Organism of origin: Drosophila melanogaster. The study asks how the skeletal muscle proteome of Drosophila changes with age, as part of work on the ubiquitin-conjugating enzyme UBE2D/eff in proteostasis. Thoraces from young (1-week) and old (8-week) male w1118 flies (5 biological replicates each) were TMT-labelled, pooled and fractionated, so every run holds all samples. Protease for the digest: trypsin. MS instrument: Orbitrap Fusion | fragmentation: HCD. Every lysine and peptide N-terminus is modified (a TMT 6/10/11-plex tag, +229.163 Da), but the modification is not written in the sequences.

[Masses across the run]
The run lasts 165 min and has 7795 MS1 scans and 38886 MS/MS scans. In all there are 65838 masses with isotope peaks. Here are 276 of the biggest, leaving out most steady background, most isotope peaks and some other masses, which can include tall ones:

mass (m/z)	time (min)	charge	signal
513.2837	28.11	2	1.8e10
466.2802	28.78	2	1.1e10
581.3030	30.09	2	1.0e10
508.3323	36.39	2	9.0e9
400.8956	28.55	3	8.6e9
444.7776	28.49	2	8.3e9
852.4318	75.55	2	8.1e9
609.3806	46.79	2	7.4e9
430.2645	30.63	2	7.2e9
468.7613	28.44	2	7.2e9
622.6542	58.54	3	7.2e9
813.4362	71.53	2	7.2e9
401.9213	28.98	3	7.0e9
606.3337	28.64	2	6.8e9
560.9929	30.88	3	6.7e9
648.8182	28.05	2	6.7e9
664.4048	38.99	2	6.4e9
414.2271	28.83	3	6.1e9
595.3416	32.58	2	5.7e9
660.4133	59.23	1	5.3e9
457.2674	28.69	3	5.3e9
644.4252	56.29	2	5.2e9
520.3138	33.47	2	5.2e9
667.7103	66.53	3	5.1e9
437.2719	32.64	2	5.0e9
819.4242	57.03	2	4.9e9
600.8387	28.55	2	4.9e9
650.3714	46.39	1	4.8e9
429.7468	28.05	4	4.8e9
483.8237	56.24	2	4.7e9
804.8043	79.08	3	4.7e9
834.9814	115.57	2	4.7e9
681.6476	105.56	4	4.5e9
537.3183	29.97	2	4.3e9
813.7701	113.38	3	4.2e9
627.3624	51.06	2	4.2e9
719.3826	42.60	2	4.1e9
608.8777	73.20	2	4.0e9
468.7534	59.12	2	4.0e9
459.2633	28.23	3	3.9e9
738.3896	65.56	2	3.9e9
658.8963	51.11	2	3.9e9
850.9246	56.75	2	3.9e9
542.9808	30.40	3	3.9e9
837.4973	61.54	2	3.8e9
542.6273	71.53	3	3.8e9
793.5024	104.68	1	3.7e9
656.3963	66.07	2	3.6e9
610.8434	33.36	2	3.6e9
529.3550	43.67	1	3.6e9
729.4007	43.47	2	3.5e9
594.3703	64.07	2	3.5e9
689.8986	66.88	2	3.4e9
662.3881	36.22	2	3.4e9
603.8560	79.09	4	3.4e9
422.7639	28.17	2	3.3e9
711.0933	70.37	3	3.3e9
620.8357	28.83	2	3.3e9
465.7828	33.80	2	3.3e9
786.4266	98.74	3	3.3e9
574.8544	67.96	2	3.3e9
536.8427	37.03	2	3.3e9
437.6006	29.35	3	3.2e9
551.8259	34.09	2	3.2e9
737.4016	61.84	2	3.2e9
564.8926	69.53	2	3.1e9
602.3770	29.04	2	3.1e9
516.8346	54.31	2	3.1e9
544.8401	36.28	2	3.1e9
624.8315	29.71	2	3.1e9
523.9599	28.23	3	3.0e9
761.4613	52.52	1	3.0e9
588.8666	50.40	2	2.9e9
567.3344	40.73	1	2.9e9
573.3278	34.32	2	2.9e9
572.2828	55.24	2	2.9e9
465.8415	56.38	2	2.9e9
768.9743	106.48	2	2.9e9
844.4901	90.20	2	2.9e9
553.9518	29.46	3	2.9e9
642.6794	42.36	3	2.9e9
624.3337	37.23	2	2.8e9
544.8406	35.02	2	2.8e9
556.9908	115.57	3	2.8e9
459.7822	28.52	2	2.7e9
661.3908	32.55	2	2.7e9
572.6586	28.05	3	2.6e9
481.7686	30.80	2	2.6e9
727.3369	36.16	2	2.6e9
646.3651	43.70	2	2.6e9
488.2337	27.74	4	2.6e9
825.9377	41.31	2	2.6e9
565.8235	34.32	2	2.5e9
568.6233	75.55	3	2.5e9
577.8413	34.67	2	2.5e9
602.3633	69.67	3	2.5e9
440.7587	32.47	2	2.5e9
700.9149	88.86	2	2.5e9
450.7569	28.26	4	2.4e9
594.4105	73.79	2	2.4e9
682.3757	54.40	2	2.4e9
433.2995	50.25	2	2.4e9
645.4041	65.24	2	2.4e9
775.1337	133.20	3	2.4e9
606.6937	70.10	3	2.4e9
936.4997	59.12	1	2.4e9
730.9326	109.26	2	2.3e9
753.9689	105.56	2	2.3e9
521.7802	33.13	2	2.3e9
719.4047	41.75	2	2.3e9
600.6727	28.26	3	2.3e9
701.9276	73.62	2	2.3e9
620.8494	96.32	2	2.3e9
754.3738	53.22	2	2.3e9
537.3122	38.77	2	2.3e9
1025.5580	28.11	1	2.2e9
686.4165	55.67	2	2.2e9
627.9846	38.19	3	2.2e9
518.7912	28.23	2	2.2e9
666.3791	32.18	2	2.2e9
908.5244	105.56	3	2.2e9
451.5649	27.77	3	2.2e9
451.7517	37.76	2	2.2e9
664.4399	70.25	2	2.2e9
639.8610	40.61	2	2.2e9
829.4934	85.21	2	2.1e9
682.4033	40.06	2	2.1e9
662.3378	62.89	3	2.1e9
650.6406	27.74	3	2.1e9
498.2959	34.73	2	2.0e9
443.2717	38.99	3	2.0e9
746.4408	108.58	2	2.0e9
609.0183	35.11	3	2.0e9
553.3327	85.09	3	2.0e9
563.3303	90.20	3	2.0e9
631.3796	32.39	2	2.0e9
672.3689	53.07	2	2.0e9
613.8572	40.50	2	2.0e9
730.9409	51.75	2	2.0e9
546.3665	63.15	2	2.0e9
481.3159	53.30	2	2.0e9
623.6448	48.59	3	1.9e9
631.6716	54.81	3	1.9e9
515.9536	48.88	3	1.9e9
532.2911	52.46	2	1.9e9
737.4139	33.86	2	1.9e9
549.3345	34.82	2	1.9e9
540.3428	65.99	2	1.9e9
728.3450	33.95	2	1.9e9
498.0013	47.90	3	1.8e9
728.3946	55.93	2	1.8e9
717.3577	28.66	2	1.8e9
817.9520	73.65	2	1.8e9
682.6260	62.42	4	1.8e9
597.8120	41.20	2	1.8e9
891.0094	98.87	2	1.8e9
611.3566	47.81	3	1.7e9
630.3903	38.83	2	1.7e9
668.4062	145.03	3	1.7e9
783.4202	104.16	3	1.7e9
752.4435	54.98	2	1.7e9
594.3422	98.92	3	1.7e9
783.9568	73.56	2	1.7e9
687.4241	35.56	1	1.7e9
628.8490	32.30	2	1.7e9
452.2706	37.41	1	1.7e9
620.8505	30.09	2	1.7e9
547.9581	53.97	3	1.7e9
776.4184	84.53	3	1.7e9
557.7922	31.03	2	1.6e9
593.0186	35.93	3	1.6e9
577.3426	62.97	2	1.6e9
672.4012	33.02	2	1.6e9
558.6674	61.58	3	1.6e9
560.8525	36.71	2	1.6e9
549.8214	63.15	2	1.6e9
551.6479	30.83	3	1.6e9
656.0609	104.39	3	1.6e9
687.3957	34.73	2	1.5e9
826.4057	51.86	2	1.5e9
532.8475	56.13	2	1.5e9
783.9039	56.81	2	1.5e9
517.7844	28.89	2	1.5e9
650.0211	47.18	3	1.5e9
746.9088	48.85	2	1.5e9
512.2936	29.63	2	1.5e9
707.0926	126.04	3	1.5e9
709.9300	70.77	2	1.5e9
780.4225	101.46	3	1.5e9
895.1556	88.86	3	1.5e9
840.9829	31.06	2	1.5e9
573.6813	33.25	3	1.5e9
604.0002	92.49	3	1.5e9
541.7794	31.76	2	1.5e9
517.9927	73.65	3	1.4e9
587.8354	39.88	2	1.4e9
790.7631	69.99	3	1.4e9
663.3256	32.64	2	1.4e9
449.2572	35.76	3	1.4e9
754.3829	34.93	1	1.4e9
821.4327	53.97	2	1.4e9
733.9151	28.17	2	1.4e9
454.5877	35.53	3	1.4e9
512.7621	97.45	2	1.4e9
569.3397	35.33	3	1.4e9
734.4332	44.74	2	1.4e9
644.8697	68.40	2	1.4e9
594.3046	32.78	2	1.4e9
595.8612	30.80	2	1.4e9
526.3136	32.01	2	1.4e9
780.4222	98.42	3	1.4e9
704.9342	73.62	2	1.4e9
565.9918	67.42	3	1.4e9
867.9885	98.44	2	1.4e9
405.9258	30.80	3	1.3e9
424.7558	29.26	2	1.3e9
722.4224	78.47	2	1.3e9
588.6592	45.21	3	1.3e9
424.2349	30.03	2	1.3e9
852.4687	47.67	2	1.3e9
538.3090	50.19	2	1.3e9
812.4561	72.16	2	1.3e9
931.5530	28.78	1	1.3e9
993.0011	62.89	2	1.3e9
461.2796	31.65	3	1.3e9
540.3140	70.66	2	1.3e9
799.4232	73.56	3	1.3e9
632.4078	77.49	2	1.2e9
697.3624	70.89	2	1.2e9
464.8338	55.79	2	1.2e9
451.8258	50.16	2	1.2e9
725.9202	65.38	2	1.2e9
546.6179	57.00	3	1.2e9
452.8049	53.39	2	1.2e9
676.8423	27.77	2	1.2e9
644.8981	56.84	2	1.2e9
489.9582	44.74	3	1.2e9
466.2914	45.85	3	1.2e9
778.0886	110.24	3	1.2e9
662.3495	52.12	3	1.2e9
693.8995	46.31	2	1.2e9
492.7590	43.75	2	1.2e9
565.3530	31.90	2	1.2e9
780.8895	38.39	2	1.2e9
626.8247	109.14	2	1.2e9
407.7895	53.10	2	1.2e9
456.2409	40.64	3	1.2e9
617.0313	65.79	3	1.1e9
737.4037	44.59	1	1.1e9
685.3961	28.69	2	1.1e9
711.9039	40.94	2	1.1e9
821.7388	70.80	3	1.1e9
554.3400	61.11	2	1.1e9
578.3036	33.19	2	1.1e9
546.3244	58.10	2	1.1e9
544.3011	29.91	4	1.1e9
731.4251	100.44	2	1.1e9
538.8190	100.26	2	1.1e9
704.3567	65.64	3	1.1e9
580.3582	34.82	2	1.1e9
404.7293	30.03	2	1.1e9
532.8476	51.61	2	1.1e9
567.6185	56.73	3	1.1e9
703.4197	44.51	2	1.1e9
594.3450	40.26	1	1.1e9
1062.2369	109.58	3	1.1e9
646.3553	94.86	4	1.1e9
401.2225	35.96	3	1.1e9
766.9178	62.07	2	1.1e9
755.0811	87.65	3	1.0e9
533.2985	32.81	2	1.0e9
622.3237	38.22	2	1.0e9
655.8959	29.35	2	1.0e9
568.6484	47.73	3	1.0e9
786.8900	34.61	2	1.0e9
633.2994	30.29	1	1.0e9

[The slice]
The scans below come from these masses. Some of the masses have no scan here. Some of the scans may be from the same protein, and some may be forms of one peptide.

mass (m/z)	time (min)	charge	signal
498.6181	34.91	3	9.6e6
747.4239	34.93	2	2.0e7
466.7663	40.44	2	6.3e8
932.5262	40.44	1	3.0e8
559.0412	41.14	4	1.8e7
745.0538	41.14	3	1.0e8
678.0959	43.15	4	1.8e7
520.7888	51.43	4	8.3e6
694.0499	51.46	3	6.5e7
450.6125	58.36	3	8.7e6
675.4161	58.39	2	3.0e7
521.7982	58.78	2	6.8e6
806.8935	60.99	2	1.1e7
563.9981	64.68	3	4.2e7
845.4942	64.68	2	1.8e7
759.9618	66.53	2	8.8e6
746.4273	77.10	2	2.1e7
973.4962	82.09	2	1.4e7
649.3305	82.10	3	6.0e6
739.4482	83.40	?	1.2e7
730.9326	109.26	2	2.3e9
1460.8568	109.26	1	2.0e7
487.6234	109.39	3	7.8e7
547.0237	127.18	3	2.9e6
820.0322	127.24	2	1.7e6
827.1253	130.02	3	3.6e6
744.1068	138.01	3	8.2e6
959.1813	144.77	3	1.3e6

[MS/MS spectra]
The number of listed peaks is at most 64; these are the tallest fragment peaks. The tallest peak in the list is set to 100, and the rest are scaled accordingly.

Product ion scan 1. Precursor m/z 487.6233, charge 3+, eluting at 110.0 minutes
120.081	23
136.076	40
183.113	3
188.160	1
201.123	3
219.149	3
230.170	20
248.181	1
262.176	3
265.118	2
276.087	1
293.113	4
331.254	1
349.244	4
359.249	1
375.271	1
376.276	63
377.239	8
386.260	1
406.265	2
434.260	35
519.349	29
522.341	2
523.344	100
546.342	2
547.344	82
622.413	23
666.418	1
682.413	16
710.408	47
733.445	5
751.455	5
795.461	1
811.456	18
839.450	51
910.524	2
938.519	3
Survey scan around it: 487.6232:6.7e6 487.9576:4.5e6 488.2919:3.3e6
Annotation: immonium F at 120.081 | immonium Y at 136.076 | whole tag at 230.170 | y2++ at 262.176 | YE-CO internal at 265.118 | YE internal at 293.113 | a1+ at 349.244 | y1-NH3+ at 359.249 | y1+ at 376.276 | b1+ at 377.239 | a2+ at 406.265 | b2+ at 434.260 | a3+ at 519.349 | y2+ at 523.344 | b3+ at 547.344 | y3+ at 622.413 | a4+ at 682.413 | b4+ at 710.408 | y4-H2O+ at 733.445 | y4+ at 751.455 | a5+ at 811.456 | b5+ at 839.450 | a6+ at 910.524 | b6+ at 938.519
Possible identities: {"FGLYEVFK": "very strong"}

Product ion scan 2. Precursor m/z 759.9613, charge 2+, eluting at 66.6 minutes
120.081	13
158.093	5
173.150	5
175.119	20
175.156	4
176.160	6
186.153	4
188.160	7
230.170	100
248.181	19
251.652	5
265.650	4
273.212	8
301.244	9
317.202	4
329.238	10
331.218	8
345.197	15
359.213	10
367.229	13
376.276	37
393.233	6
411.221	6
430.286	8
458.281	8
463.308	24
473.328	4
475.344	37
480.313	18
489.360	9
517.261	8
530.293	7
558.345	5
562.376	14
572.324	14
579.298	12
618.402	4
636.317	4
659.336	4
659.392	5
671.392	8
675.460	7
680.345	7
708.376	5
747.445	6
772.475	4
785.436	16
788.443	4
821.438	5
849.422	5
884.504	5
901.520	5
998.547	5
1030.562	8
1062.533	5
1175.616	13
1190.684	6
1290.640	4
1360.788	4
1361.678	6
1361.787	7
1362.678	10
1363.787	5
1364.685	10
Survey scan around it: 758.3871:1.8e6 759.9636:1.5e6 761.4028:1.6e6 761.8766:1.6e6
Annotation: whole tag at 230.170 | a1+ at 301.244 | b1+ at 329.238 | y1+ at 376.276 | b2+ at 430.286 | y2+ at 489.360 | b3+ at 558.345 | y3+ at 618.402 | b4+ at 659.392 | y4+ at 747.445 | b5+ at 772.475 | b6+ at 901.520 | b7+ at 1030.562 | y8+ at 1190.684
Possible identities: {"VTQTIEEIK": "very strong"}

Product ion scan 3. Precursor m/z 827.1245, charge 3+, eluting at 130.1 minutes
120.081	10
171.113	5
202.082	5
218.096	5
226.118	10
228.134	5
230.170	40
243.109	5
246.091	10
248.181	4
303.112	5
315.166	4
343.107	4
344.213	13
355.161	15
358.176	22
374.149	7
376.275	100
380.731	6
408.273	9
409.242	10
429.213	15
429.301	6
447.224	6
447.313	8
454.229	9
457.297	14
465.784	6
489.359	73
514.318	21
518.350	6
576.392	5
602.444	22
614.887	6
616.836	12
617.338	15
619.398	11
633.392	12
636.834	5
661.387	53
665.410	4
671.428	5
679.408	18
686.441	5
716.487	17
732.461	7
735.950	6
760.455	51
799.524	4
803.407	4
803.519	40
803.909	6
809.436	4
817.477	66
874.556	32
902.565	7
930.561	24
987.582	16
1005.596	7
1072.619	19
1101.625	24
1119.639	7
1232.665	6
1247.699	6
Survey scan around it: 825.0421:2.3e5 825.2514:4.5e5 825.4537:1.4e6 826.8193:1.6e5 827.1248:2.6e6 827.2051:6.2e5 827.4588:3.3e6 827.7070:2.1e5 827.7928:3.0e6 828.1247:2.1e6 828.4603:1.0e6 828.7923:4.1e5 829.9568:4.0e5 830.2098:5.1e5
Annotation: immonium F at 120.081 | IG internal at 171.113 | SN internal at 202.082 | NM-CO internal at 218.096 | NL internal at 228.134 | whole tag at 230.170 | GAN internal at 243.109 | NM internal at 246.091 | GNM internal at 303.112 | SNL internal at 315.166 | b1+ at 344.213 | NMGA internal at 374.149 | y1+ at 376.275 | a2+ at 429.301 | b2+ at 457.297 | y2+ at 489.359 | b3+ at 514.318 | y3+ at 602.444 | a4+ at 633.392 | b4+ at 661.387 | y4+ at 716.487 | a5+ at 732.461 | b5+ at 760.455 | y5+ at 803.519 | b6+ at 817.477 | y6+ at 874.556 | a7+ at 902.565 | b7+ at 930.561 | b8+ at 987.582 | y7+ at 1005.596 | b9+ at 1101.625 | y8+ at 1119.639 | b10+ at 1232.665 | y10+ at 1247.699
Possible identities: {"NIGFVGLGNMGANMASNLIK": "very strong"}

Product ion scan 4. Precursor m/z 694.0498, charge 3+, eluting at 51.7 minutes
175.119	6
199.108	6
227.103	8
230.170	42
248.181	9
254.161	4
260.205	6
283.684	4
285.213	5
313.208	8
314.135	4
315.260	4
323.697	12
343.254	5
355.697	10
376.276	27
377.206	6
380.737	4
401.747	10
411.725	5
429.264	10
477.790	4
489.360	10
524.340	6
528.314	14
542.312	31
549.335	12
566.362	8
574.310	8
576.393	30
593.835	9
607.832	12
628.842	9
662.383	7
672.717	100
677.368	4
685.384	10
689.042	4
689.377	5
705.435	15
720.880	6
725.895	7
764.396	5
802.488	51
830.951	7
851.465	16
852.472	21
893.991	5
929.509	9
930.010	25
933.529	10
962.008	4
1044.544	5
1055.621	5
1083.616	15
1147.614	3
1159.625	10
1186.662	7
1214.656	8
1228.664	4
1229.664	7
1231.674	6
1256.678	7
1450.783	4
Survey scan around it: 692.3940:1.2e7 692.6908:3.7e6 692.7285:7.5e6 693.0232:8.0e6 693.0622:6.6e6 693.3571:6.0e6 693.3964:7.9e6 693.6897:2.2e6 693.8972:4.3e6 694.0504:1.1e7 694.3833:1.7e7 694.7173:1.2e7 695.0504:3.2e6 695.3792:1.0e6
Annotation: whole tag at 230.170 | PES internal at 314.135 | b4-NH3++ at 355.697 | y1+ at 376.276 | b1+ at 377.206 | y5++ at 401.747 | y2+ at 489.360 | b3-CH4SO+ at 566.362 | b8++ at 574.310 | y3+ at 576.393 | y9++ at 628.842 | prec-CH4SO+++ at 672.717 | y10++ at 677.368 | y4+ at 705.435 | y11++ at 725.895 | y5+ at 802.488 | y13++ at 852.472 | y6+ at 933.529 | b8-CH4SO+ at 1083.616 | b8+ at 1147.614 | y8+ at 1159.625 | b9-CH4SO+ at 1214.656 | y9+ at 1256.678 | y11+ at 1450.783
Possible identities: {"M[Oxidation]PRPPPPEMPESLK": "very strong"}

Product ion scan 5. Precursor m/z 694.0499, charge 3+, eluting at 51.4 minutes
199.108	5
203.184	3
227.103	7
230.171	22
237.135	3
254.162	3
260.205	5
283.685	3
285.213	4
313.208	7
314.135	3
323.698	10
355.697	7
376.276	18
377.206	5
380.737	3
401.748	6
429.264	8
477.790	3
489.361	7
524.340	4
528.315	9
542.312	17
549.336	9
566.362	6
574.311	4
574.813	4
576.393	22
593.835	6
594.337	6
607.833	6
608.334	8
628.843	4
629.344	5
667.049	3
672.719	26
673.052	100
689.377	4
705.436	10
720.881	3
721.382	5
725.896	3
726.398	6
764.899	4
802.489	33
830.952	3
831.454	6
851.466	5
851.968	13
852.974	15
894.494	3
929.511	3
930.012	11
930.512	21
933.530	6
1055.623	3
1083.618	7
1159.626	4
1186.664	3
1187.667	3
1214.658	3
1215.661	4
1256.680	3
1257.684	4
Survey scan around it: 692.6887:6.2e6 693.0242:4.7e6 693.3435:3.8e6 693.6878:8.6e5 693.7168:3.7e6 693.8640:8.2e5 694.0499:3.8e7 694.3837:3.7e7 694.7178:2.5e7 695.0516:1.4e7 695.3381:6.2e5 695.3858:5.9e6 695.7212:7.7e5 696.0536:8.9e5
Same precursor as scan 4 and at about the same time. The peaks in common include that scan's y4+, y5+, y5++, y6+, y8+, y9+, y9++ and y11++.
Annotation: whole tag at 230.171 | PES internal at 314.135 | b4-NH3++ at 355.697 | y1+ at 376.276 | b1+ at 377.206 | y5++ at 401.748 | y2+ at 489.361 | b3-CH4SO+ at 566.362 | b8++ at 574.311 | b8++ M+1 at 574.813 | y3+ at 576.393 | y9++ at 628.843 | y9++ M+1 at 629.344 | prec-CH4SO+++ at 672.719 | y4+ at 705.436 | y11++ at 725.896 | y11++ M+1 at 726.398 | y5+ at 802.489 | y6+ at 933.530 | b8-CH4SO+ at 1083.618 | y8+ at 1159.626 | b9-CH4SO+ at 1214.658 | b9-CH4SO+ M+1 at 1215.661 | y9+ at 1256.680 | y9+ M+1 at 1257.684
Possible identities: {"M[Oxidation]PRPPPPEMPESLK": "very strong"}

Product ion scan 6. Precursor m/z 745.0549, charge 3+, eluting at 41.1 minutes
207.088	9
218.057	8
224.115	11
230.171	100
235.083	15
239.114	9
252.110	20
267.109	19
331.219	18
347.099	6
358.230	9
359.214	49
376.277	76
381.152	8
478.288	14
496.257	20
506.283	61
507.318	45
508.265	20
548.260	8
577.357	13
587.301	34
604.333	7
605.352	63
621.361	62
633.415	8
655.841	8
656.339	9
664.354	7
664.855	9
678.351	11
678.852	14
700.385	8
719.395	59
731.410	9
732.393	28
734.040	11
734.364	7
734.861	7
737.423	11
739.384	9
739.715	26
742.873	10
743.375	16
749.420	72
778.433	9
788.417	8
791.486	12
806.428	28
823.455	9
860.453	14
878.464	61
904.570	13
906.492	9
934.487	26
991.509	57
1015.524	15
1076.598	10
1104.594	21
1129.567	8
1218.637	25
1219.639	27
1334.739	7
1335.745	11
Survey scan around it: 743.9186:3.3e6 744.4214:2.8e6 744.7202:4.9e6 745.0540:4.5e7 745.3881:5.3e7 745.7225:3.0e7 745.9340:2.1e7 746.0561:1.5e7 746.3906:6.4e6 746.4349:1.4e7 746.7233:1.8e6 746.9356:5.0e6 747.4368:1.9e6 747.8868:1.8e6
Annotation: NH-CO internal at 224.115 | whole tag at 230.171 | HE-CO internal at 239.114 | NH internal at 252.110 | HE internal at 267.109 | a1+ at 331.219 | b1+ at 359.214 | y1+ at 376.277 | NHE internal at 381.152 | a2+ at 478.288 | b2+ at 506.283 | y2+ at 507.318 | y6++ at 508.265 | a3+ at 577.357 | y3-NH3+ at 604.333 | b3+ at 605.352 | y3+ at 621.361 | b10++ at 678.351 | b10++ M+1 at 678.852 | b4+ at 719.395 | y4-H2O+ at 731.410 | y4-NH3+ at 732.393 | b11-NH3++ at 734.364 | b11-NH3++ M+1 at 734.861 | prec-NH3+++ at 739.384 | b11++ at 742.873 | b11++ M+1 at 743.375 | y4+ at 749.420 | a5+ at 778.433 | b5-H2O+ at 788.417 | b5+ at 806.428 | y5-H2O+ at 860.453 | y5+ at 878.464 | a6+ at 906.492 | b6+ at 934.487 | b7+ at 991.509 | y6+ at 1015.524 | a8+ at 1076.598 | b8+ at 1104.594 | y7+ at 1129.567 | b9+ at 1218.637 | b9+ M+1 at 1219.639
Possible identities: {"EFVNSQGLNHEQNMK": "very strong"}

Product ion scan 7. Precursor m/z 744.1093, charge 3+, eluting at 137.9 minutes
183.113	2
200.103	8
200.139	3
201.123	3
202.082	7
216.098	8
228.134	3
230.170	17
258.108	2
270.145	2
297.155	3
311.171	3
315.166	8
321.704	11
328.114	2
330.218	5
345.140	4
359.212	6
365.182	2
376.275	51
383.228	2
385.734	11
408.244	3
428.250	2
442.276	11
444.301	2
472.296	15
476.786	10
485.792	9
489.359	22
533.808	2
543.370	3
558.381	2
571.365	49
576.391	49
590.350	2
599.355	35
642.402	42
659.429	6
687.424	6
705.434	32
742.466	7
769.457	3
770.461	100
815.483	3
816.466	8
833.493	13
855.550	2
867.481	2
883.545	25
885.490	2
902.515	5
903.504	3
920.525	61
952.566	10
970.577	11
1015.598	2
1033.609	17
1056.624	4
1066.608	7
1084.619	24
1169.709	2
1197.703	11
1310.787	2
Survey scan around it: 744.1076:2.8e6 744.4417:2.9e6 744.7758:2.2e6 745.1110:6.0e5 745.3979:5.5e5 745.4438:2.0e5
Annotation: IS-H2O internal at 183.113 | AQ internal at 200.103 | NL-CO internal at 200.139 | IS internal at 201.123 | SN internal at 202.082 | SQ internal at 216.098 | NL internal at 228.134 | whole tag at 230.170 | QE internal at 258.108 | ISN-H2O internal at 297.155 | ISN internal at 315.166 | SQE internal at 345.140 | b1+ at 359.212 | y1+ at 376.275 | y5-H2O++ at 408.244 | ISNL internal at 428.250 | a2+ at 444.301 | b2+ at 472.296 | y2+ at 489.359 | a3+ at 543.370 | y3-H2O+ at 558.381 | b3+ at 571.365 | y3+ at 576.391 | b4+ at 642.402 | y4-H2O+ at 687.424 | y4+ at 705.434 | a5+ at 742.466 | b5+ at 770.461 | y5-H2O+ at 815.483 | y5-NH3+ at 816.466 | y5+ at 833.493 | a6+ at 855.550 | b6+ at 883.545 | y6-H2O+ at 902.515 | y6-NH3+ at 903.504 | y6+ at 920.525 | b7-H2O+ at 952.566 | b7+ at 970.577 | y7-H2O+ at 1015.598 | y7+ at 1033.609 | a8+ at 1056.624 | b8-H2O+ at 1066.608 | b8+ at 1084.619 | a9+ at 1169.709 | b9+ at 1197.703 | b10+ at 1310.787
Possible identities: {"ELVAQISNLISQESLK": "very strong"}

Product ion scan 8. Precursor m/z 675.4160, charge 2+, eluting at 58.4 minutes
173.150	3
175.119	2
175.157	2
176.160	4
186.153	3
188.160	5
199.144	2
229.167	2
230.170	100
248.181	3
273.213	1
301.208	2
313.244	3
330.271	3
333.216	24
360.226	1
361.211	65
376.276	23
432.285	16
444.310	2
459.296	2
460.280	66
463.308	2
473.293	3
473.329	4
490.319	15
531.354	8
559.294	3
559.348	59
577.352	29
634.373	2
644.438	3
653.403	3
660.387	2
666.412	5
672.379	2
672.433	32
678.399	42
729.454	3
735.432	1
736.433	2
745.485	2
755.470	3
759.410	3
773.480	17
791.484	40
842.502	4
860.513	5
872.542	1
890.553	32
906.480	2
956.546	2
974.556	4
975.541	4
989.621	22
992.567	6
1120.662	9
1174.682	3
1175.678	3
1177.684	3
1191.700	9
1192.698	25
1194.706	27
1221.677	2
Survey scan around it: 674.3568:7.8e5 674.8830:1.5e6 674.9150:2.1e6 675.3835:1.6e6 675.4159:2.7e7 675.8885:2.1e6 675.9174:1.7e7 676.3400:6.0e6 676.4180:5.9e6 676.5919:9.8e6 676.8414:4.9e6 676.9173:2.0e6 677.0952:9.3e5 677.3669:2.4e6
Annotation: VV internal at 199.144 | whole tag at 230.170 | a1+ at 333.216 | b1+ at 361.211 | y1+ at 376.276 | a2+ at 432.285 | b2+ at 460.280 | y2-NH3+ at 473.293 | y2+ at 490.319 | a3+ at 531.354 | b3+ at 559.348 | y3+ at 577.352 | a4+ at 644.438 | y4-H2O+ at 660.387 | prec-H2O++ at 666.412 | b4+ at 672.433 | y4+ at 678.399 | a5+ at 745.485 | b5-H2O+ at 755.470 | b5+ at 773.480 | y5+ at 791.484 | b6-H2O+ at 842.502 | b6+ at 860.513 | y6-H2O+ at 872.542 | y6+ at 890.553 | b7-H2O+ at 956.546 | b7+ at 974.556 | y7+ at 989.621
Possible identities: {"MVVLTSNK": "very strong"}

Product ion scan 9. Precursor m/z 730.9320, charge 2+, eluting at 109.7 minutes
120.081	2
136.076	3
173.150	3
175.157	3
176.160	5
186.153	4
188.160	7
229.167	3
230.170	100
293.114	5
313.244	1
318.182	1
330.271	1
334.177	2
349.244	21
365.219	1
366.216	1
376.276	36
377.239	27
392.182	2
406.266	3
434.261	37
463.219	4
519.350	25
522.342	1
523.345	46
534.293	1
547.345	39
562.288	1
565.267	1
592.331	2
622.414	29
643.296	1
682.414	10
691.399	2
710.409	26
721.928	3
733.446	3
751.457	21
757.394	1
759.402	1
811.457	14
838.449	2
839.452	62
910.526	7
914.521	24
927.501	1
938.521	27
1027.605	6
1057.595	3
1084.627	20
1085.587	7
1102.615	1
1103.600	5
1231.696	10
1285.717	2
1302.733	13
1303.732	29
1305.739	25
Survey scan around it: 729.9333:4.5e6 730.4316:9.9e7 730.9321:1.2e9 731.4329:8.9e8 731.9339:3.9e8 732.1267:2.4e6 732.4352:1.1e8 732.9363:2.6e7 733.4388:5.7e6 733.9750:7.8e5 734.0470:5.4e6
The same neutral mass as scan 1, at another charge and at about the same time. Recurring here: scan 1's b3+, b4+, b5+, b6+, y1+, y2+, y3+ and y4+.
Annotation: immonium F at 120.081 | immonium Y at 136.076 | whole tag at 230.170 | YE internal at 293.114 | GLY internal at 334.177 | a1+ at 349.244 | y1+ at 376.276 | b1+ at 377.239 | YEV internal at 392.182 | a2+ at 406.266 | b2+ at 434.261 | GLYE internal at 463.219 | a3+ at 519.350 | y2+ at 523.345 | b3+ at 547.345 | y3+ at 622.414 | a4+ at 682.414 | b4+ at 710.409 | prec-H2O++ at 721.928 | y4-H2O+ at 733.446 | y4+ at 751.457 | a5+ at 811.457 | b5+ at 839.452 | a6+ at 910.526 | y5+ at 914.521 | b6+ at 938.521 | y6+ at 1027.605 | a7+ at 1057.595 | y7+ at 1084.627 | b7+ at 1085.587
Possible identities: {"FGLYEVFK": "very strong"}

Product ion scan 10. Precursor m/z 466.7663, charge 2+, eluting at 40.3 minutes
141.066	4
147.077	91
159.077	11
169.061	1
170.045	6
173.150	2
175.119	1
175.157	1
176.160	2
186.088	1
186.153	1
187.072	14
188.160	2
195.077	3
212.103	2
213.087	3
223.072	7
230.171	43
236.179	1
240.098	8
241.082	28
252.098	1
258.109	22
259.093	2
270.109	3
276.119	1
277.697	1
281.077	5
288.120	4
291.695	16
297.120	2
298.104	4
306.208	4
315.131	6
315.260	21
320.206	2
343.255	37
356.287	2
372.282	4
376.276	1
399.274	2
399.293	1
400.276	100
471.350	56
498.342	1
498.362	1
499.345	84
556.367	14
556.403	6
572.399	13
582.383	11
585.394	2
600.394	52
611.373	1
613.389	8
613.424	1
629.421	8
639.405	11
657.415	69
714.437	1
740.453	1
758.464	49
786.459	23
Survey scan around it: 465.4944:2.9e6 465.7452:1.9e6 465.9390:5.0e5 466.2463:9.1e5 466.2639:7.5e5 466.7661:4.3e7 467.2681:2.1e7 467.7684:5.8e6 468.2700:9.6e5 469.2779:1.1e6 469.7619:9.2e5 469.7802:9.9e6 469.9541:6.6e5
Annotation: TG-H2O internal at 141.066 | y1+ at 147.077 | TG internal at 159.077 | GE-H2O internal at 169.061 | GE internal at 187.072 | whole tag at 230.171 | y2-H2O+ at 258.109 | y2-NH3+ at 259.093 | TGE-H2O internal at 270.109 | y2+ at 276.119 | TGE internal at 288.120 | y3-H2O+ at 315.131 | a1+ at 315.260 | b1+ at 343.255 | a2+ at 372.282 | b2+ at 400.276 | a3+ at 471.350 | b3+ at 499.345 | a4+ at 572.399 | b4-H2O+ at 582.383 | b4+ at 600.394 | a5+ at 629.421 | b5-H2O+ at 639.405 | b5+ at 657.415 | a6+ at 758.464 | b6+ at 786.459
Possible identities: {"LGVTGEQ": "very strong"}

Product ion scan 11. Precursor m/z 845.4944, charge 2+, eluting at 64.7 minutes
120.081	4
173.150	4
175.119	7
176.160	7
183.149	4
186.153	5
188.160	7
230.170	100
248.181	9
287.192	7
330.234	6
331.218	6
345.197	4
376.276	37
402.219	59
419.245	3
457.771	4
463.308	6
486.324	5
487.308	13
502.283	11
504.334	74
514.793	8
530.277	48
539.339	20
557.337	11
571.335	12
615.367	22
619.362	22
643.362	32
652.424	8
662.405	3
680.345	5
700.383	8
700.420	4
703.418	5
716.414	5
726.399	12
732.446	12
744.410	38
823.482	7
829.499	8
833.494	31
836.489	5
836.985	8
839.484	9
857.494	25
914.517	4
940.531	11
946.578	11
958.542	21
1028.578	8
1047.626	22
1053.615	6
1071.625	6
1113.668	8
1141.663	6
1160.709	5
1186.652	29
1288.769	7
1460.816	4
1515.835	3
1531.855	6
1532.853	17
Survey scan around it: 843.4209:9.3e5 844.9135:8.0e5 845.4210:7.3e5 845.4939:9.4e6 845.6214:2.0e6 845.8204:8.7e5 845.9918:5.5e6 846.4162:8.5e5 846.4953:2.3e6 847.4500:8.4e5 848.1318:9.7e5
Annotation: whole tag at 230.170 | b1+ at 287.192 | y1+ at 376.276 | b2+ at 402.219 | y2-H2O+ at 486.324 | y2-NH3+ at 487.308 | a3+ at 502.283 | y2+ at 504.334 | b3+ at 530.277 | a4+ at 615.367 | y3+ at 619.362 | b4+ at 643.362 | a5+ at 716.414 | b5-H2O+ at 726.399 | y4+ at 732.446 | b5+ at 744.410 | a6+ at 829.499 | y5+ at 833.494 | prec-H2O++ at 836.489 | prec-NH3++ at 836.985 | b6-H2O+ at 839.484 | b6+ at 857.494 | b7-H2O+ at 940.531 | y6+ at 946.578 | b7+ at 958.542 | y7+ at 1047.626 | b8-H2O+ at 1053.615 | b8+ at 1071.625 | y8+ at 1160.709 | b9+ at 1186.652 | y9+ at 1288.769
Possible identities: {"GDQITITIDQK": "very strong"}

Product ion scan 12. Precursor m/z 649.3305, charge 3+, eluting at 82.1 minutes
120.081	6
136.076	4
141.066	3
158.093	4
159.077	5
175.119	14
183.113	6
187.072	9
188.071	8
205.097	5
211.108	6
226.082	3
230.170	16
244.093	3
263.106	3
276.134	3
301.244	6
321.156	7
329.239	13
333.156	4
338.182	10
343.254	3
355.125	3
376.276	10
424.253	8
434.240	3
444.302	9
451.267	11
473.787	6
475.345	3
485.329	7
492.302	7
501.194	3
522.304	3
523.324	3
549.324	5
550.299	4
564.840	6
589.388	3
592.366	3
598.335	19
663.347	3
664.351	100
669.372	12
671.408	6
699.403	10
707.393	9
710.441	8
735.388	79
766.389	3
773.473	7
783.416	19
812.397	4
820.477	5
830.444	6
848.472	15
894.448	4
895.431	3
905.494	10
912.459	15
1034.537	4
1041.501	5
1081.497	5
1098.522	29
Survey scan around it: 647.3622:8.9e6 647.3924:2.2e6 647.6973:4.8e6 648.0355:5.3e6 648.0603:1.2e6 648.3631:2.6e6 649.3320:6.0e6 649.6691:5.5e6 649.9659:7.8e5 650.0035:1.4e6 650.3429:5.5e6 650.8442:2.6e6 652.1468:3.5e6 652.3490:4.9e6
Annotation: immonium F at 120.081 | immonium Y at 136.076 | y1-NH3+ at 158.093 | DA-CO internal at 159.077 | y1+ at 175.119 | DA internal at 187.072 | EN-H2O internal at 226.082 | whole tag at 230.170 | EN internal at 244.093 | a1+ at 301.244 | y2-NH3+ at 321.156 | b1+ at 329.239 | NAF internal at 333.156 | y2+ at 338.182 | y3-NH3+ at 434.240 | y3+ at 451.267 | b2+ at 492.302 | b3+ at 549.324 | y4+ at 598.335 | b4+ at 664.351 | y5+ at 669.372 | a5+ at 707.393 | b5+ at 735.388 | y6-NH3+ at 766.389 | y6+ at 783.416 | a6+ at 820.477 | b6+ at 848.472 | y7-H2O+ at 894.448 | y7-NH3+ at 895.431 | b7+ at 905.494 | y7+ at 912.459 | b8+ at 1034.537 | y8+ at 1041.501 | y9-NH3+ at 1081.497 | y9+ at 1098.522
Possible identities: {"VYGDAIGEENAFLYR": "strong"}

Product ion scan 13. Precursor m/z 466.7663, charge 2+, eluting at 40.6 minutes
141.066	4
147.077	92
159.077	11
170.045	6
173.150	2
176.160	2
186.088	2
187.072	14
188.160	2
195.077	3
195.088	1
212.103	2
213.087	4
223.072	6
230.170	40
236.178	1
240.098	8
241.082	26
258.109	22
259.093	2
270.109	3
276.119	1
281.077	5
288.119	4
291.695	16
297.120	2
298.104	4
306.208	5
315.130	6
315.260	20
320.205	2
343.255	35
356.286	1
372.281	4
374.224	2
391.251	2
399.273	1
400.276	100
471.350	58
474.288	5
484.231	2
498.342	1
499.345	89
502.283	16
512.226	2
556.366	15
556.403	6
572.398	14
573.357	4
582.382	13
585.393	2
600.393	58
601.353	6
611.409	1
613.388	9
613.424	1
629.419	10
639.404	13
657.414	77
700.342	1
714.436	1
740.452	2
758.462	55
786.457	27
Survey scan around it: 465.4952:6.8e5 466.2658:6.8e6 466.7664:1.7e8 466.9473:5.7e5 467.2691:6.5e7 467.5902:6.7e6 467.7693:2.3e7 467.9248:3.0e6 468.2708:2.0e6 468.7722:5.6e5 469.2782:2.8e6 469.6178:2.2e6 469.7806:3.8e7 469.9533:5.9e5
The same precursor as scan 10 and at about the same time. Shared peaks include scan 10's b1+, b2+, b3+, b4+, b5+, b6+, y1+ and y2+.
Annotation: TG-H2O internal at 141.066 | y1+ at 147.077 | TG internal at 159.077 | GE internal at 187.072 | whole tag at 230.170 | y2-H2O+ at 258.109 | y2-NH3+ at 259.093 | TGE-H2O internal at 270.109 | y2+ at 276.119 | TGE internal at 288.119 | y3-H2O+ at 315.130 | a1+ at 315.260 | b1+ at 343.255 | a2+ at 372.281 | b2+ at 400.276 | a3+ at 471.350 | b3+ at 499.345 | a4+ at 572.398 | b4-H2O+ at 582.382 | b4+ at 600.393 | a5+ at 629.419 | b5-H2O+ at 639.404 | b5+ at 657.414 | a6+ at 758.462 | b6+ at 786.457
Possible identities: {"LGVTGEQ": "very strong"}

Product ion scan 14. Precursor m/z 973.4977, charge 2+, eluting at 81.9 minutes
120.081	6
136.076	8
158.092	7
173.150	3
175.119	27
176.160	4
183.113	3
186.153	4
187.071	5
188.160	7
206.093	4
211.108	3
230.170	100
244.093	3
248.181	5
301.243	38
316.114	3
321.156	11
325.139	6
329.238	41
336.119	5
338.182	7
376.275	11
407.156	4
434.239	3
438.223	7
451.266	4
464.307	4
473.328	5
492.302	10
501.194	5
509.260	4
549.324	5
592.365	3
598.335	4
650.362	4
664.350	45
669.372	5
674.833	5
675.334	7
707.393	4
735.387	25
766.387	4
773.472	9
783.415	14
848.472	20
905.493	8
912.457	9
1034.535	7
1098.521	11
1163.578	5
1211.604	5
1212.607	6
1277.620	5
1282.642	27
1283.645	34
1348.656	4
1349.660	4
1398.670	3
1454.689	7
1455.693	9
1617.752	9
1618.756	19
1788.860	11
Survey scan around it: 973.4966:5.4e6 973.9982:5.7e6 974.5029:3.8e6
The same neutral mass as scan 12, at another charge and at about the same time. Recurring here: scan 12's y1+, y2+, y3+, y4+, y5+, y6+, y7+ and y9+.
Annotation: immonium F at 120.081 | immonium Y at 136.076 | y1-NH3+ at 158.092 | y1+ at 175.119 | DA internal at 187.071 | whole tag at 230.170 | EN internal at 244.093 | a1+ at 301.243 | GEE internal at 316.114 | y2-NH3+ at 321.156 | b1+ at 329.238 | YGD internal at 336.119 | y2+ at 338.182 | YGDA internal at 407.156 | y3-NH3+ at 434.239 | y3+ at 451.266 | a2+ at 464.307 | b2+ at 492.302 | b3+ at 549.324 | y4+ at 598.335 | b4+ at 664.350 | y5+ at 669.372 | a5+ at 707.393 | b5+ at 735.387 | y6-NH3+ at 766.387 | y6+ at 783.415 | b6+ at 848.472 | b7+ at 905.493 | y7+ at 912.457 | b8+ at 1034.535 | y9+ at 1098.521 | b9+ at 1163.578 | y10+ at 1211.604 | y10+ M+1 at 1212.607 | b10+ at 1277.620 | y11+ at 1282.642 | y11+ M+1 at 1283.645 | b11+ at 1348.656 | b11+ M+1 at 1349.660 | y13+ at 1454.689 | y13+ M+1 at 1455.693 | y14+ at 1617.752
Possible identities: {"VYGDAIGEENAFLYR": "very strong"}

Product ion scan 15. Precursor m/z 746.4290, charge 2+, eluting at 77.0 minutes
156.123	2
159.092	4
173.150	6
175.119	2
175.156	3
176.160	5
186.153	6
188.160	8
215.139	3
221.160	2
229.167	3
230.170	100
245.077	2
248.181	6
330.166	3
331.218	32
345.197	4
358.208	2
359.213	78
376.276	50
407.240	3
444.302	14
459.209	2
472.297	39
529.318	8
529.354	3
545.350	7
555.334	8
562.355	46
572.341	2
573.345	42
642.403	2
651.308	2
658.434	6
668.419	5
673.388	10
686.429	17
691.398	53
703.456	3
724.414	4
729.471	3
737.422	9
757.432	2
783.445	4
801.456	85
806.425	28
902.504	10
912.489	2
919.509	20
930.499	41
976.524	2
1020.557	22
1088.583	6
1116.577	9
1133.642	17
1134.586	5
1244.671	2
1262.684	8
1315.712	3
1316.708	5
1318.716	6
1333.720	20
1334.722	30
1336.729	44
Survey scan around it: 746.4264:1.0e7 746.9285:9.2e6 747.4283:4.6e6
Annotation: immonium W at 159.092 | LT internal at 215.139 | whole tag at 230.170 | DE internal at 245.077 | TLD internal at 330.166 | a1+ at 331.218 | b1+ at 359.213 | y1+ at 376.276 | a2+ at 444.302 | TLDE internal at 459.209 | b2+ at 472.297 | a3+ at 545.350 | b3-H2O+ at 555.334 | y2+ at 562.355 | b3+ at 573.345 | a4+ at 658.434 | b4-H2O+ at 668.419 | y3-H2O+ at 673.388 | b4+ at 686.429 | y3+ at 691.398 | prec-H2O++ at 737.422 | b5-H2O+ at 783.445 | b5+ at 801.456 | y4+ at 806.425 | a6+ at 902.504 | b6-H2O+ at 912.489 | y5+ at 919.509 | b6+ at 930.499 | y6+ at 1020.557 | a7+ at 1088.583 | b7+ at 1116.577 | y7+ at 1133.642
Possible identities: {"ELTLDEWK": "very strong"}

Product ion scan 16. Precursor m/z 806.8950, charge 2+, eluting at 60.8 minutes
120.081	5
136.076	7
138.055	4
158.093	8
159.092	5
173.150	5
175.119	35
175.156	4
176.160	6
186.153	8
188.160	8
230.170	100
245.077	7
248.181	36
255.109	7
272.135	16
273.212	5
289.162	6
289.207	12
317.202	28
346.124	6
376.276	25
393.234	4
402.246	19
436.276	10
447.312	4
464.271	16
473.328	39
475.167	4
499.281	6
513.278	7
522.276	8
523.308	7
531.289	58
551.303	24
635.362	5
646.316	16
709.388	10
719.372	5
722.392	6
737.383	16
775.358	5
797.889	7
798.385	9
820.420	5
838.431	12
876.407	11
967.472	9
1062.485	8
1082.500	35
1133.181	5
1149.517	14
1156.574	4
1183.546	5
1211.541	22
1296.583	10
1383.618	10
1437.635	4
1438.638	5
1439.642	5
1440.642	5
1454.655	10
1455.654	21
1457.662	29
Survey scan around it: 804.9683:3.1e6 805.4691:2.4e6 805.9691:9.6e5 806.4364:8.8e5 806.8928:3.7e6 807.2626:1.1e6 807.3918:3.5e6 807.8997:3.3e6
Annotation: immonium F at 120.081 | y1-NH3+ at 158.093 | immonium W at 159.092 | y1+ at 175.119 | whole tag at 230.170 | ED internal at 245.077 | y2-NH3+ at 272.135 | y2+ at 289.162 | a1+ at 289.207 | b1+ at 317.202 | TED internal at 346.124 | y3+ at 402.246 | a2+ at 436.276 | b2+ at 464.271 | TEDE internal at 475.167 | y4-H2O+ at 513.278 | a3+ at 523.308 | y4+ at 531.289 | b3+ at 551.303 | y5+ at 646.316 | a4+ at 709.388 | b4-H2O+ at 719.372 | b4+ at 737.383 | y6+ at 775.358 | prec-H2O++ at 797.889 | prec-NH3++ at 798.385 | b5-H2O+ at 820.420 | b5+ at 838.431 | y7+ at 876.407 | b6+ at 967.472 | y8+ at 1062.485 | b7+ at 1082.500 | y9+ at 1149.517 | a8+ at 1183.546 | b8+ at 1211.541 | y10+ at 1296.583
Possible identities: {"SFSWTEDEINR": "very strong"}

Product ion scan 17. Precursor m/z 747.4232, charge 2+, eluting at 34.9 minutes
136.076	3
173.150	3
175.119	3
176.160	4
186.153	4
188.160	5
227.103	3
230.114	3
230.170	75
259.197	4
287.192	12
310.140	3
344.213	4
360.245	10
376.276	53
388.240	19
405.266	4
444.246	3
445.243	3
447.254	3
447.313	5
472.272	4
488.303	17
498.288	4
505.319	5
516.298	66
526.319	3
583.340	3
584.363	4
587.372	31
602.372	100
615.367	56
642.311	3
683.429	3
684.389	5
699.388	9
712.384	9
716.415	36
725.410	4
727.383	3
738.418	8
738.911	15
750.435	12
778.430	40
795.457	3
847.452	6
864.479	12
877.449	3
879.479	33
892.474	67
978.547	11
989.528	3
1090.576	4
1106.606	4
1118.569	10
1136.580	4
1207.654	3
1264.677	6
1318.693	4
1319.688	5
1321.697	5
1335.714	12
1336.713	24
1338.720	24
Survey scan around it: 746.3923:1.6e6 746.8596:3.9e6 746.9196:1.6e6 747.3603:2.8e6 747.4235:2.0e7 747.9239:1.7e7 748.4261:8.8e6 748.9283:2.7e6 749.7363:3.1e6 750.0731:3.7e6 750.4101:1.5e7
Annotation: immonium Y at 136.076 | PE internal at 227.103 | TQ internal at 230.114 | whole tag at 230.170 | a1+ at 259.197 | b1+ at 287.192 | a2+ at 360.245 | y1+ at 376.276 | b2+ at 388.240 | a3+ at 488.303 | b3-H2O+ at 498.288 | y2+ at 505.319 | b3+ at 516.298 | y3-H2O+ at 584.363 | a4+ at 587.372 | y3+ at 602.372 | b4+ at 615.367 | y4-NH3+ at 699.388 | y4+ at 716.415 | prec-H2O++ at 738.418 | prec-NH3++ at 738.911 | a5+ at 750.435 | b5+ at 778.430 | a6+ at 864.479 | y5+ at 879.479 | b6+ at 892.474 | y6+ at 978.547 | b7+ at 989.528 | a8+ at 1090.576 | y7+ at 1106.606 | b8+ at 1118.569 | y8+ at 1207.654
Possible identities: {"GTQVYNPEK": "very strong"}

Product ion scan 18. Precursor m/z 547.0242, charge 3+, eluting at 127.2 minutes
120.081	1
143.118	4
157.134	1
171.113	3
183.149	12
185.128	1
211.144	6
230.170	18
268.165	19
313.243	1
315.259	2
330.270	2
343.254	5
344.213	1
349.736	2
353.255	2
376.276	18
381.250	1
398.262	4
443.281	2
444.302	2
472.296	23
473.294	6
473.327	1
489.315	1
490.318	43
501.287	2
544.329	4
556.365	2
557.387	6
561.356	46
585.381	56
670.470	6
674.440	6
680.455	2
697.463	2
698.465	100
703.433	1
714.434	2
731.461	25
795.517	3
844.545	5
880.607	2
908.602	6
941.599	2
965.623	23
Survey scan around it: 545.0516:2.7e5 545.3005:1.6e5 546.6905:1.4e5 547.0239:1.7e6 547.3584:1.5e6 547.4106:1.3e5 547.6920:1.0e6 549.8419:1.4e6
Annotation: LG-CO internal at 143.118 | LA-CO internal at 157.134 | LG internal at 171.113 | LP-CO internal at 183.149 | LA internal at 185.128 | LP internal at 211.144 | whole tag at 230.170 | PLG internal at 268.165 | a1+ at 315.259 | b1+ at 343.254 | y1+ at 376.276 | LPLG internal at 381.250 | a2+ at 444.302 | b2+ at 472.296 | y2-NH3+ at 473.294 | y2+ at 490.318 | y3-NH3+ at 544.329 | a3+ at 557.387 | y3+ at 561.356 | b3+ at 585.381 | a4+ at 670.470 | y4+ at 674.440 | b4-H2O+ at 680.455 | b4+ at 698.465 | y5-NH3+ at 714.434 | y5+ at 731.461 | b5+ at 795.517 | y6+ at 844.545 | a6+ at 880.607 | b6+ at 908.602 | y7+ at 941.599 | b7+ at 965.623
Possible identities: {"IELLPLGLANK": "very strong"}

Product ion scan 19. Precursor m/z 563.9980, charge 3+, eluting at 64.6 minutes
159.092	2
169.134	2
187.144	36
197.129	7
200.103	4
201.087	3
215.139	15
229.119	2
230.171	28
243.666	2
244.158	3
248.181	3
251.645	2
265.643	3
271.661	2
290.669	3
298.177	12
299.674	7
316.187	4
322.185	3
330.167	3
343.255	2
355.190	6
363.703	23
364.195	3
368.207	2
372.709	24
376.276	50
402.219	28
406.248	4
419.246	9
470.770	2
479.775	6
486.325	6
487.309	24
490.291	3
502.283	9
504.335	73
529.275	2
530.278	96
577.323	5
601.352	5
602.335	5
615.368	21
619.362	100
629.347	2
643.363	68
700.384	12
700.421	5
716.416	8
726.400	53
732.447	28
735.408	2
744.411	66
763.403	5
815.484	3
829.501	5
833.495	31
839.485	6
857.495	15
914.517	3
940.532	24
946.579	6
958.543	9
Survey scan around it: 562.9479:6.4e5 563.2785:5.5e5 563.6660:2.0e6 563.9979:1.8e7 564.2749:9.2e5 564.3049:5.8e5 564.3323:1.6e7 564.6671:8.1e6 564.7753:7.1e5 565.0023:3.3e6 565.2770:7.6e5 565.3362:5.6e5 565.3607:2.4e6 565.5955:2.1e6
Same neutral mass as scan 11, in a different charge state and at about the same time. Shared peaks include scan 11's b6+, b7+, y1+, y2+, y3+, y4+, y5+ and y6+.
Annotation: IT-CO internal at 187.144 | IT-H2O internal at 197.129 | IT internal at 215.139 | ID internal at 229.119 | whole tag at 230.171 | y2-NH3++ at 244.158 | TIT-H2O internal at 298.177 | TIT internal at 316.187 | TID internal at 330.167 | y1+ at 376.276 | b2+ at 402.219 | y2-H2O+ at 486.325 | y2-NH3+ at 487.309 | a3+ at 502.283 | y2+ at 504.335 | b3+ at 530.278 | y3-H2O+ at 601.352 | y3-NH3+ at 602.335 | a4+ at 615.368 | y3+ at 619.362 | b4+ at 643.363 | a5+ at 716.416 | b5-H2O+ at 726.400 | y4+ at 732.447 | b5+ at 744.411 | y5-H2O+ at 815.484 | a6+ at 829.501 | y5+ at 833.495 | b6-H2O+ at 839.485 | b6+ at 857.495 | b7-H2O+ at 940.532 | y6+ at 946.579 | b7+ at 958.543
Possible identities: {"GDQITITIDQK": "very strong"}

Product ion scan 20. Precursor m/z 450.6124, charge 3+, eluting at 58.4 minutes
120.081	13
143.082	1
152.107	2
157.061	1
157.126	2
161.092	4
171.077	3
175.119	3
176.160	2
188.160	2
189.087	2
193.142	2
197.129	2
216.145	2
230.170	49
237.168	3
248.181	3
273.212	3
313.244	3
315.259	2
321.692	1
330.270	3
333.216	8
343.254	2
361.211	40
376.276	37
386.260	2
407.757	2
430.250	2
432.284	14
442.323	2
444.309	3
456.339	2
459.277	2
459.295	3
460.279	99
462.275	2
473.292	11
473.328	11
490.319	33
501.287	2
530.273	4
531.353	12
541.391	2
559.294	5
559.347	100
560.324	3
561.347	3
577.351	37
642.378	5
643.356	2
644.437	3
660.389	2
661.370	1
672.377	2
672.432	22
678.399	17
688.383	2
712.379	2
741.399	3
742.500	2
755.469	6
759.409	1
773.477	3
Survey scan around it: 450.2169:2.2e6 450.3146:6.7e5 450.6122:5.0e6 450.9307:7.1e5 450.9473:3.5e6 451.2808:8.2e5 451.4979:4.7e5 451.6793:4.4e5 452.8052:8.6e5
Same neutral mass as scan 8, in a different charge state and at about the same time. The peaks in common include scan 8's b2+, b3+, b4+, b5+, y1+, y2+, y3+ and y4+.
Annotation: TS-CO internal at 161.092 | TS-H2O internal at 171.077 | TS internal at 189.087 | whole tag at 230.170 | a1+ at 333.216 | b1+ at 361.211 | y1+ at 376.276 | a2+ at 432.284 | b2+ at 460.279 | y2-NH3+ at 473.292 | y2+ at 490.319 | a3+ at 531.353 | b3+ at 559.347 | y3-NH3+ at 560.324 | y3+ at 577.351 | a4+ at 644.437 | y4-H2O+ at 660.389 | y4-NH3+ at 661.370 | b4+ at 672.432 | y4+ at 678.399 | b5-H2O+ at 755.469 | b5+ at 773.477
Possible identities: {"MVVLTSNK": "very strong"}

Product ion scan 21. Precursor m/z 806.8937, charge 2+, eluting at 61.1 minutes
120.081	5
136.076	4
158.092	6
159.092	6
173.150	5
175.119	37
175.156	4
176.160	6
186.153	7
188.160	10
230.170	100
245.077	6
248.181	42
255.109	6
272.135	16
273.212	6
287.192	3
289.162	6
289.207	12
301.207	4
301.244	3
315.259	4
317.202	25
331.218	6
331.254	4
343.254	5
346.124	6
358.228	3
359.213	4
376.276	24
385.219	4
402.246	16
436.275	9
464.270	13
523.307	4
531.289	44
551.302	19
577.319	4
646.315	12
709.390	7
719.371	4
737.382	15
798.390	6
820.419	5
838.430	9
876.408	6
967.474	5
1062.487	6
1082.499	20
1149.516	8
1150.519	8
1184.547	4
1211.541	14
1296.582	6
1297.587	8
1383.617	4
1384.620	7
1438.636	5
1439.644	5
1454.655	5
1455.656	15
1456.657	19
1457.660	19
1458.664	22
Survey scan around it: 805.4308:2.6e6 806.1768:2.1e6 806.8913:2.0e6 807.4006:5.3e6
The same precursor as scan 16 and at about the same time. Recurring here: scan 16's y2+, y3+, y4+, y5+, y7+, y8+, y9+ and y10+.
Annotation: immonium F at 120.081 | y1-NH3+ at 158.092 | immonium W at 159.092 | y1+ at 175.119 | whole tag at 230.170 | ED internal at 245.077 | y2-NH3+ at 272.135 | y2+ at 289.162 | a1+ at 289.207 | b1+ at 317.202 | TED internal at 346.124 | y3-NH3+ at 385.219 | y3+ at 402.246 | a2+ at 436.275 | b2+ at 464.270 | a3+ at 523.307 | y4+ at 531.289 | b3+ at 551.302 | y5+ at 646.315 | a4+ at 709.390 | b4-H2O+ at 719.371 | b4+ at 737.382 | b5-H2O+ at 820.419 | b5+ at 838.430 | y7+ at 876.408 | b6+ at 967.474 | y8+ at 1062.487 | b7+ at 1082.499 | y9+ at 1149.516 | y9+ M+1 at 1150.519 | b8+ at 1211.541 | y10+ at 1296.582 | y10+ M+1 at 1297.587
Possible identities: {"SFSWTEDEINR": "very strong"}

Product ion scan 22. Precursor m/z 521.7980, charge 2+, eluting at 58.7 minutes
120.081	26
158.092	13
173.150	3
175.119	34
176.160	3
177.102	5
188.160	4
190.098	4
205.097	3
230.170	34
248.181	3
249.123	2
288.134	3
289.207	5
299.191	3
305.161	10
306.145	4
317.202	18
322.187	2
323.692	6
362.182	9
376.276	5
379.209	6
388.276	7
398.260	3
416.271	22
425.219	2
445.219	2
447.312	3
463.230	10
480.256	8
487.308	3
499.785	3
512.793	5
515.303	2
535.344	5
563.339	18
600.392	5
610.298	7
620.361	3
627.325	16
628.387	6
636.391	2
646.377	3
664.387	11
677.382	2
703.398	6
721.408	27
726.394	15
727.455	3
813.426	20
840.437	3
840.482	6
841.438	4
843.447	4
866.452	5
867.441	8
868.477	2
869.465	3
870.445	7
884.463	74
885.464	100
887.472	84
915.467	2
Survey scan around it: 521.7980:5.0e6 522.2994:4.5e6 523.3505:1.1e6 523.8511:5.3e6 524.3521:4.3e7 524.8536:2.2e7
Annotation: immonium F at 120.081 | y1-NH3+ at 158.092 | y1+ at 175.119 | whole tag at 230.170 | FTG-H2O internal at 288.134 | a1+ at 289.207 | y2-NH3+ at 305.161 | FTG internal at 306.145 | b1+ at 317.202 | y2+ at 322.187 | y3-NH3+ at 362.182 | y3+ at 379.209 | a2+ at 388.276 | b2-H2O+ at 398.260 | b2+ at 416.271 | y4-NH3+ at 463.230 | y4+ at 480.256 | prec-H2O++ at 512.793 | a3+ at 535.344 | b3+ at 563.339 | y5-NH3+ at 610.298 | y5+ at 627.325 | a4+ at 636.391 | b4-H2O+ at 646.377 | b4+ at 664.387 | b5-H2O+ at 703.398 | b5+ at 721.408 | y6+ at 726.394 | a6+ at 840.482 | b6+ at 868.477
Possible identities: {"SVFTGFR": "very strong"}

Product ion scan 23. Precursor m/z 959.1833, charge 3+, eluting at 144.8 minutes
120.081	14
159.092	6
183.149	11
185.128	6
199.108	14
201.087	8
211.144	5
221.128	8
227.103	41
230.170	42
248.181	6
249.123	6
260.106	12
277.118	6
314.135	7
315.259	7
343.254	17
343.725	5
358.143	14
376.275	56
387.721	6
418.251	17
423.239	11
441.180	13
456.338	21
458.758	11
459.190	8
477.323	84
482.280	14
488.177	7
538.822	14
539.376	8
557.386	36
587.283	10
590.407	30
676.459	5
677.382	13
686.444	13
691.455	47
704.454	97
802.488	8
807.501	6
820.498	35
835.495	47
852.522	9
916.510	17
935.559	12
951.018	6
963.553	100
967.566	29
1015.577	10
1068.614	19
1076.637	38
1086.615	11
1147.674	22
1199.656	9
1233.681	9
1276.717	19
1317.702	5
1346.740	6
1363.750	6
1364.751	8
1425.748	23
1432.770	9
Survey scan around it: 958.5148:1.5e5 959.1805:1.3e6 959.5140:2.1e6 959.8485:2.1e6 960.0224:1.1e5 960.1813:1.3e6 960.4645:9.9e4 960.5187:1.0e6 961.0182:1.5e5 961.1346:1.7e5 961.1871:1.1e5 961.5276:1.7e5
Annotation: immonium F at 120.081 | LA internal at 185.128 | PE-CO internal at 199.108 | AE internal at 201.087 | TF-CO internal at 221.128 | PE internal at 227.103 | whole tag at 230.170 | TF internal at 249.123 | MQ internal at 260.106 | FE internal at 277.118 | SPE internal at 314.135 | a1+ at 315.259 | b1+ at 343.254 | PEM internal at 358.143 | y1+ at 376.275 | b2+ at 456.338 | PEMT internal at 459.190 | y2+ at 477.323 | b3-H2O+ at 539.376 | b3+ at 557.386 | y3+ at 590.407 | a4+ at 676.459 | b4-H2O+ at 686.444 | y4+ at 691.455 | b4+ at 704.454 | y5-H2O+ at 802.488 | a5+ at 807.501 | y5+ at 820.498 | b5+ at 835.495 | a6+ at 935.559 | b6+ at 963.553 | y6+ at 967.566 | y7+ at 1068.614 | b7+ at 1076.637 | b8+ at 1147.674 | y8+ at 1199.656 | b9+ at 1276.717 | b10+ at 1363.750 | b10+ M+1 at 1364.751 | y10+ at 1425.748 | b11-H2O+ at 1432.770
Possible identities: {"LLTFMQLAESSPEMTFETLTK": "very strong"}

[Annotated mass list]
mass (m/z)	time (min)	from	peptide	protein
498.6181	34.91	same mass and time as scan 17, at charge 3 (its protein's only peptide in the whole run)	GTQVYNPEK	Brr2 (rests on one peptide)
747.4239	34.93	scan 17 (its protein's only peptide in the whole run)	GTQVYNPEK	Brr2 (rests on one peptide)
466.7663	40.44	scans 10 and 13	LGVTGEQ	Mpcp1
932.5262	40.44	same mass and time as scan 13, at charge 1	LGVTGEQ	Mpcp1
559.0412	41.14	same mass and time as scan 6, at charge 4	EFVNSQGLNHEQNMK	eIF3m
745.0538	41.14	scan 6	EFVNSQGLNHEQNMK	eIF3m
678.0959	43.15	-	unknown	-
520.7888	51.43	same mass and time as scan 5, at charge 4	M[Oxidation]PRPPPPEMPESLK	Mpcp1
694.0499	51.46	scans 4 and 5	M[Oxidation]PRPPPPEMPESLK	Mpcp1
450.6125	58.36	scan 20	MVVLTSNK	vig
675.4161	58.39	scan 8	MVVLTSNK	vig
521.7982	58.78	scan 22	SVFTGFR	Mpcp1
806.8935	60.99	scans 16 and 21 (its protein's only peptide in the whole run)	SFSWTEDEINR	Hyperkinetic, isoform M (M9PHI0) (rests on one peptide)
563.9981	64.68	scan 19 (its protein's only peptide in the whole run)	GDQITITIDQK	SD19372p (Q8MRW0) (rests on one peptide)
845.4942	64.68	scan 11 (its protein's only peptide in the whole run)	GDQITITIDQK	SD19372p (Q8MRW0) (rests on one peptide)
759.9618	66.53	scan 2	VTQTIEEIK	Uncharacterized protein, isoform G (M9PHU7)
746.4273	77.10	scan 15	ELTLDEWK	vig
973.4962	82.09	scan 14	VYGDAIGEENAFLYR	Mpcp1
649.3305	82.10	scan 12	VYGDAIGEENAFLYR	Mpcp1
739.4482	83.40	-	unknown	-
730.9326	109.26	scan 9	FGLYEVFK	Mpcp1
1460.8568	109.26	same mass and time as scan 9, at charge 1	FGLYEVFK	Mpcp1
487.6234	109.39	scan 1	FGLYEVFK	Mpcp1
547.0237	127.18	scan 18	IELLPLGLANK	Uncharacterized protein, isoform G (M9PHU7)
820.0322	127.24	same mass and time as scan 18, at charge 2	IELLPLGLANK	Uncharacterized protein, isoform G (M9PHU7)
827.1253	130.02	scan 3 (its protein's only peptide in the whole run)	NIGFVGLGNMGANMASNLIK	Hibadh (rests on one peptide)
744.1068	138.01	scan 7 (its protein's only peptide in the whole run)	ELVAQISNLISQESLK	Amnionless (rests on one peptide)
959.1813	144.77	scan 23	LLTFMQLAESSPEMTFETLTK	eIF3m

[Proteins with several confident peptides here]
- Scans 1, 4, 5, 9, 10, 12, 13, 14 and 22: 5 peptides of Phosphate carrier protein, mitochondrial (Mpcp1, Q7JUS9). These scans cover residues 112-118, 148-155, 157-171, 352-365 and 368-374 of its 374 residues.
- Scans 2 and 18: 2 peptides of Uncharacterized protein, isoform G (CG5741, M9PHU7). These scans cover residues 218-226 and 653-663 of its 1248 residues.
- Scans 6 and 23: 2 peptides of Eukaryotic translation initiation factor 3 subunit M (eIF3m, Q7JVI3). These scans cover residues 262-276 and 280-300 of its 387 residues.
- Scans 8, 15 and 20: 2 peptides of LD07162p (vig, Q9V426). These scans cover residues 294-301 and 329-336 of its 490 residues.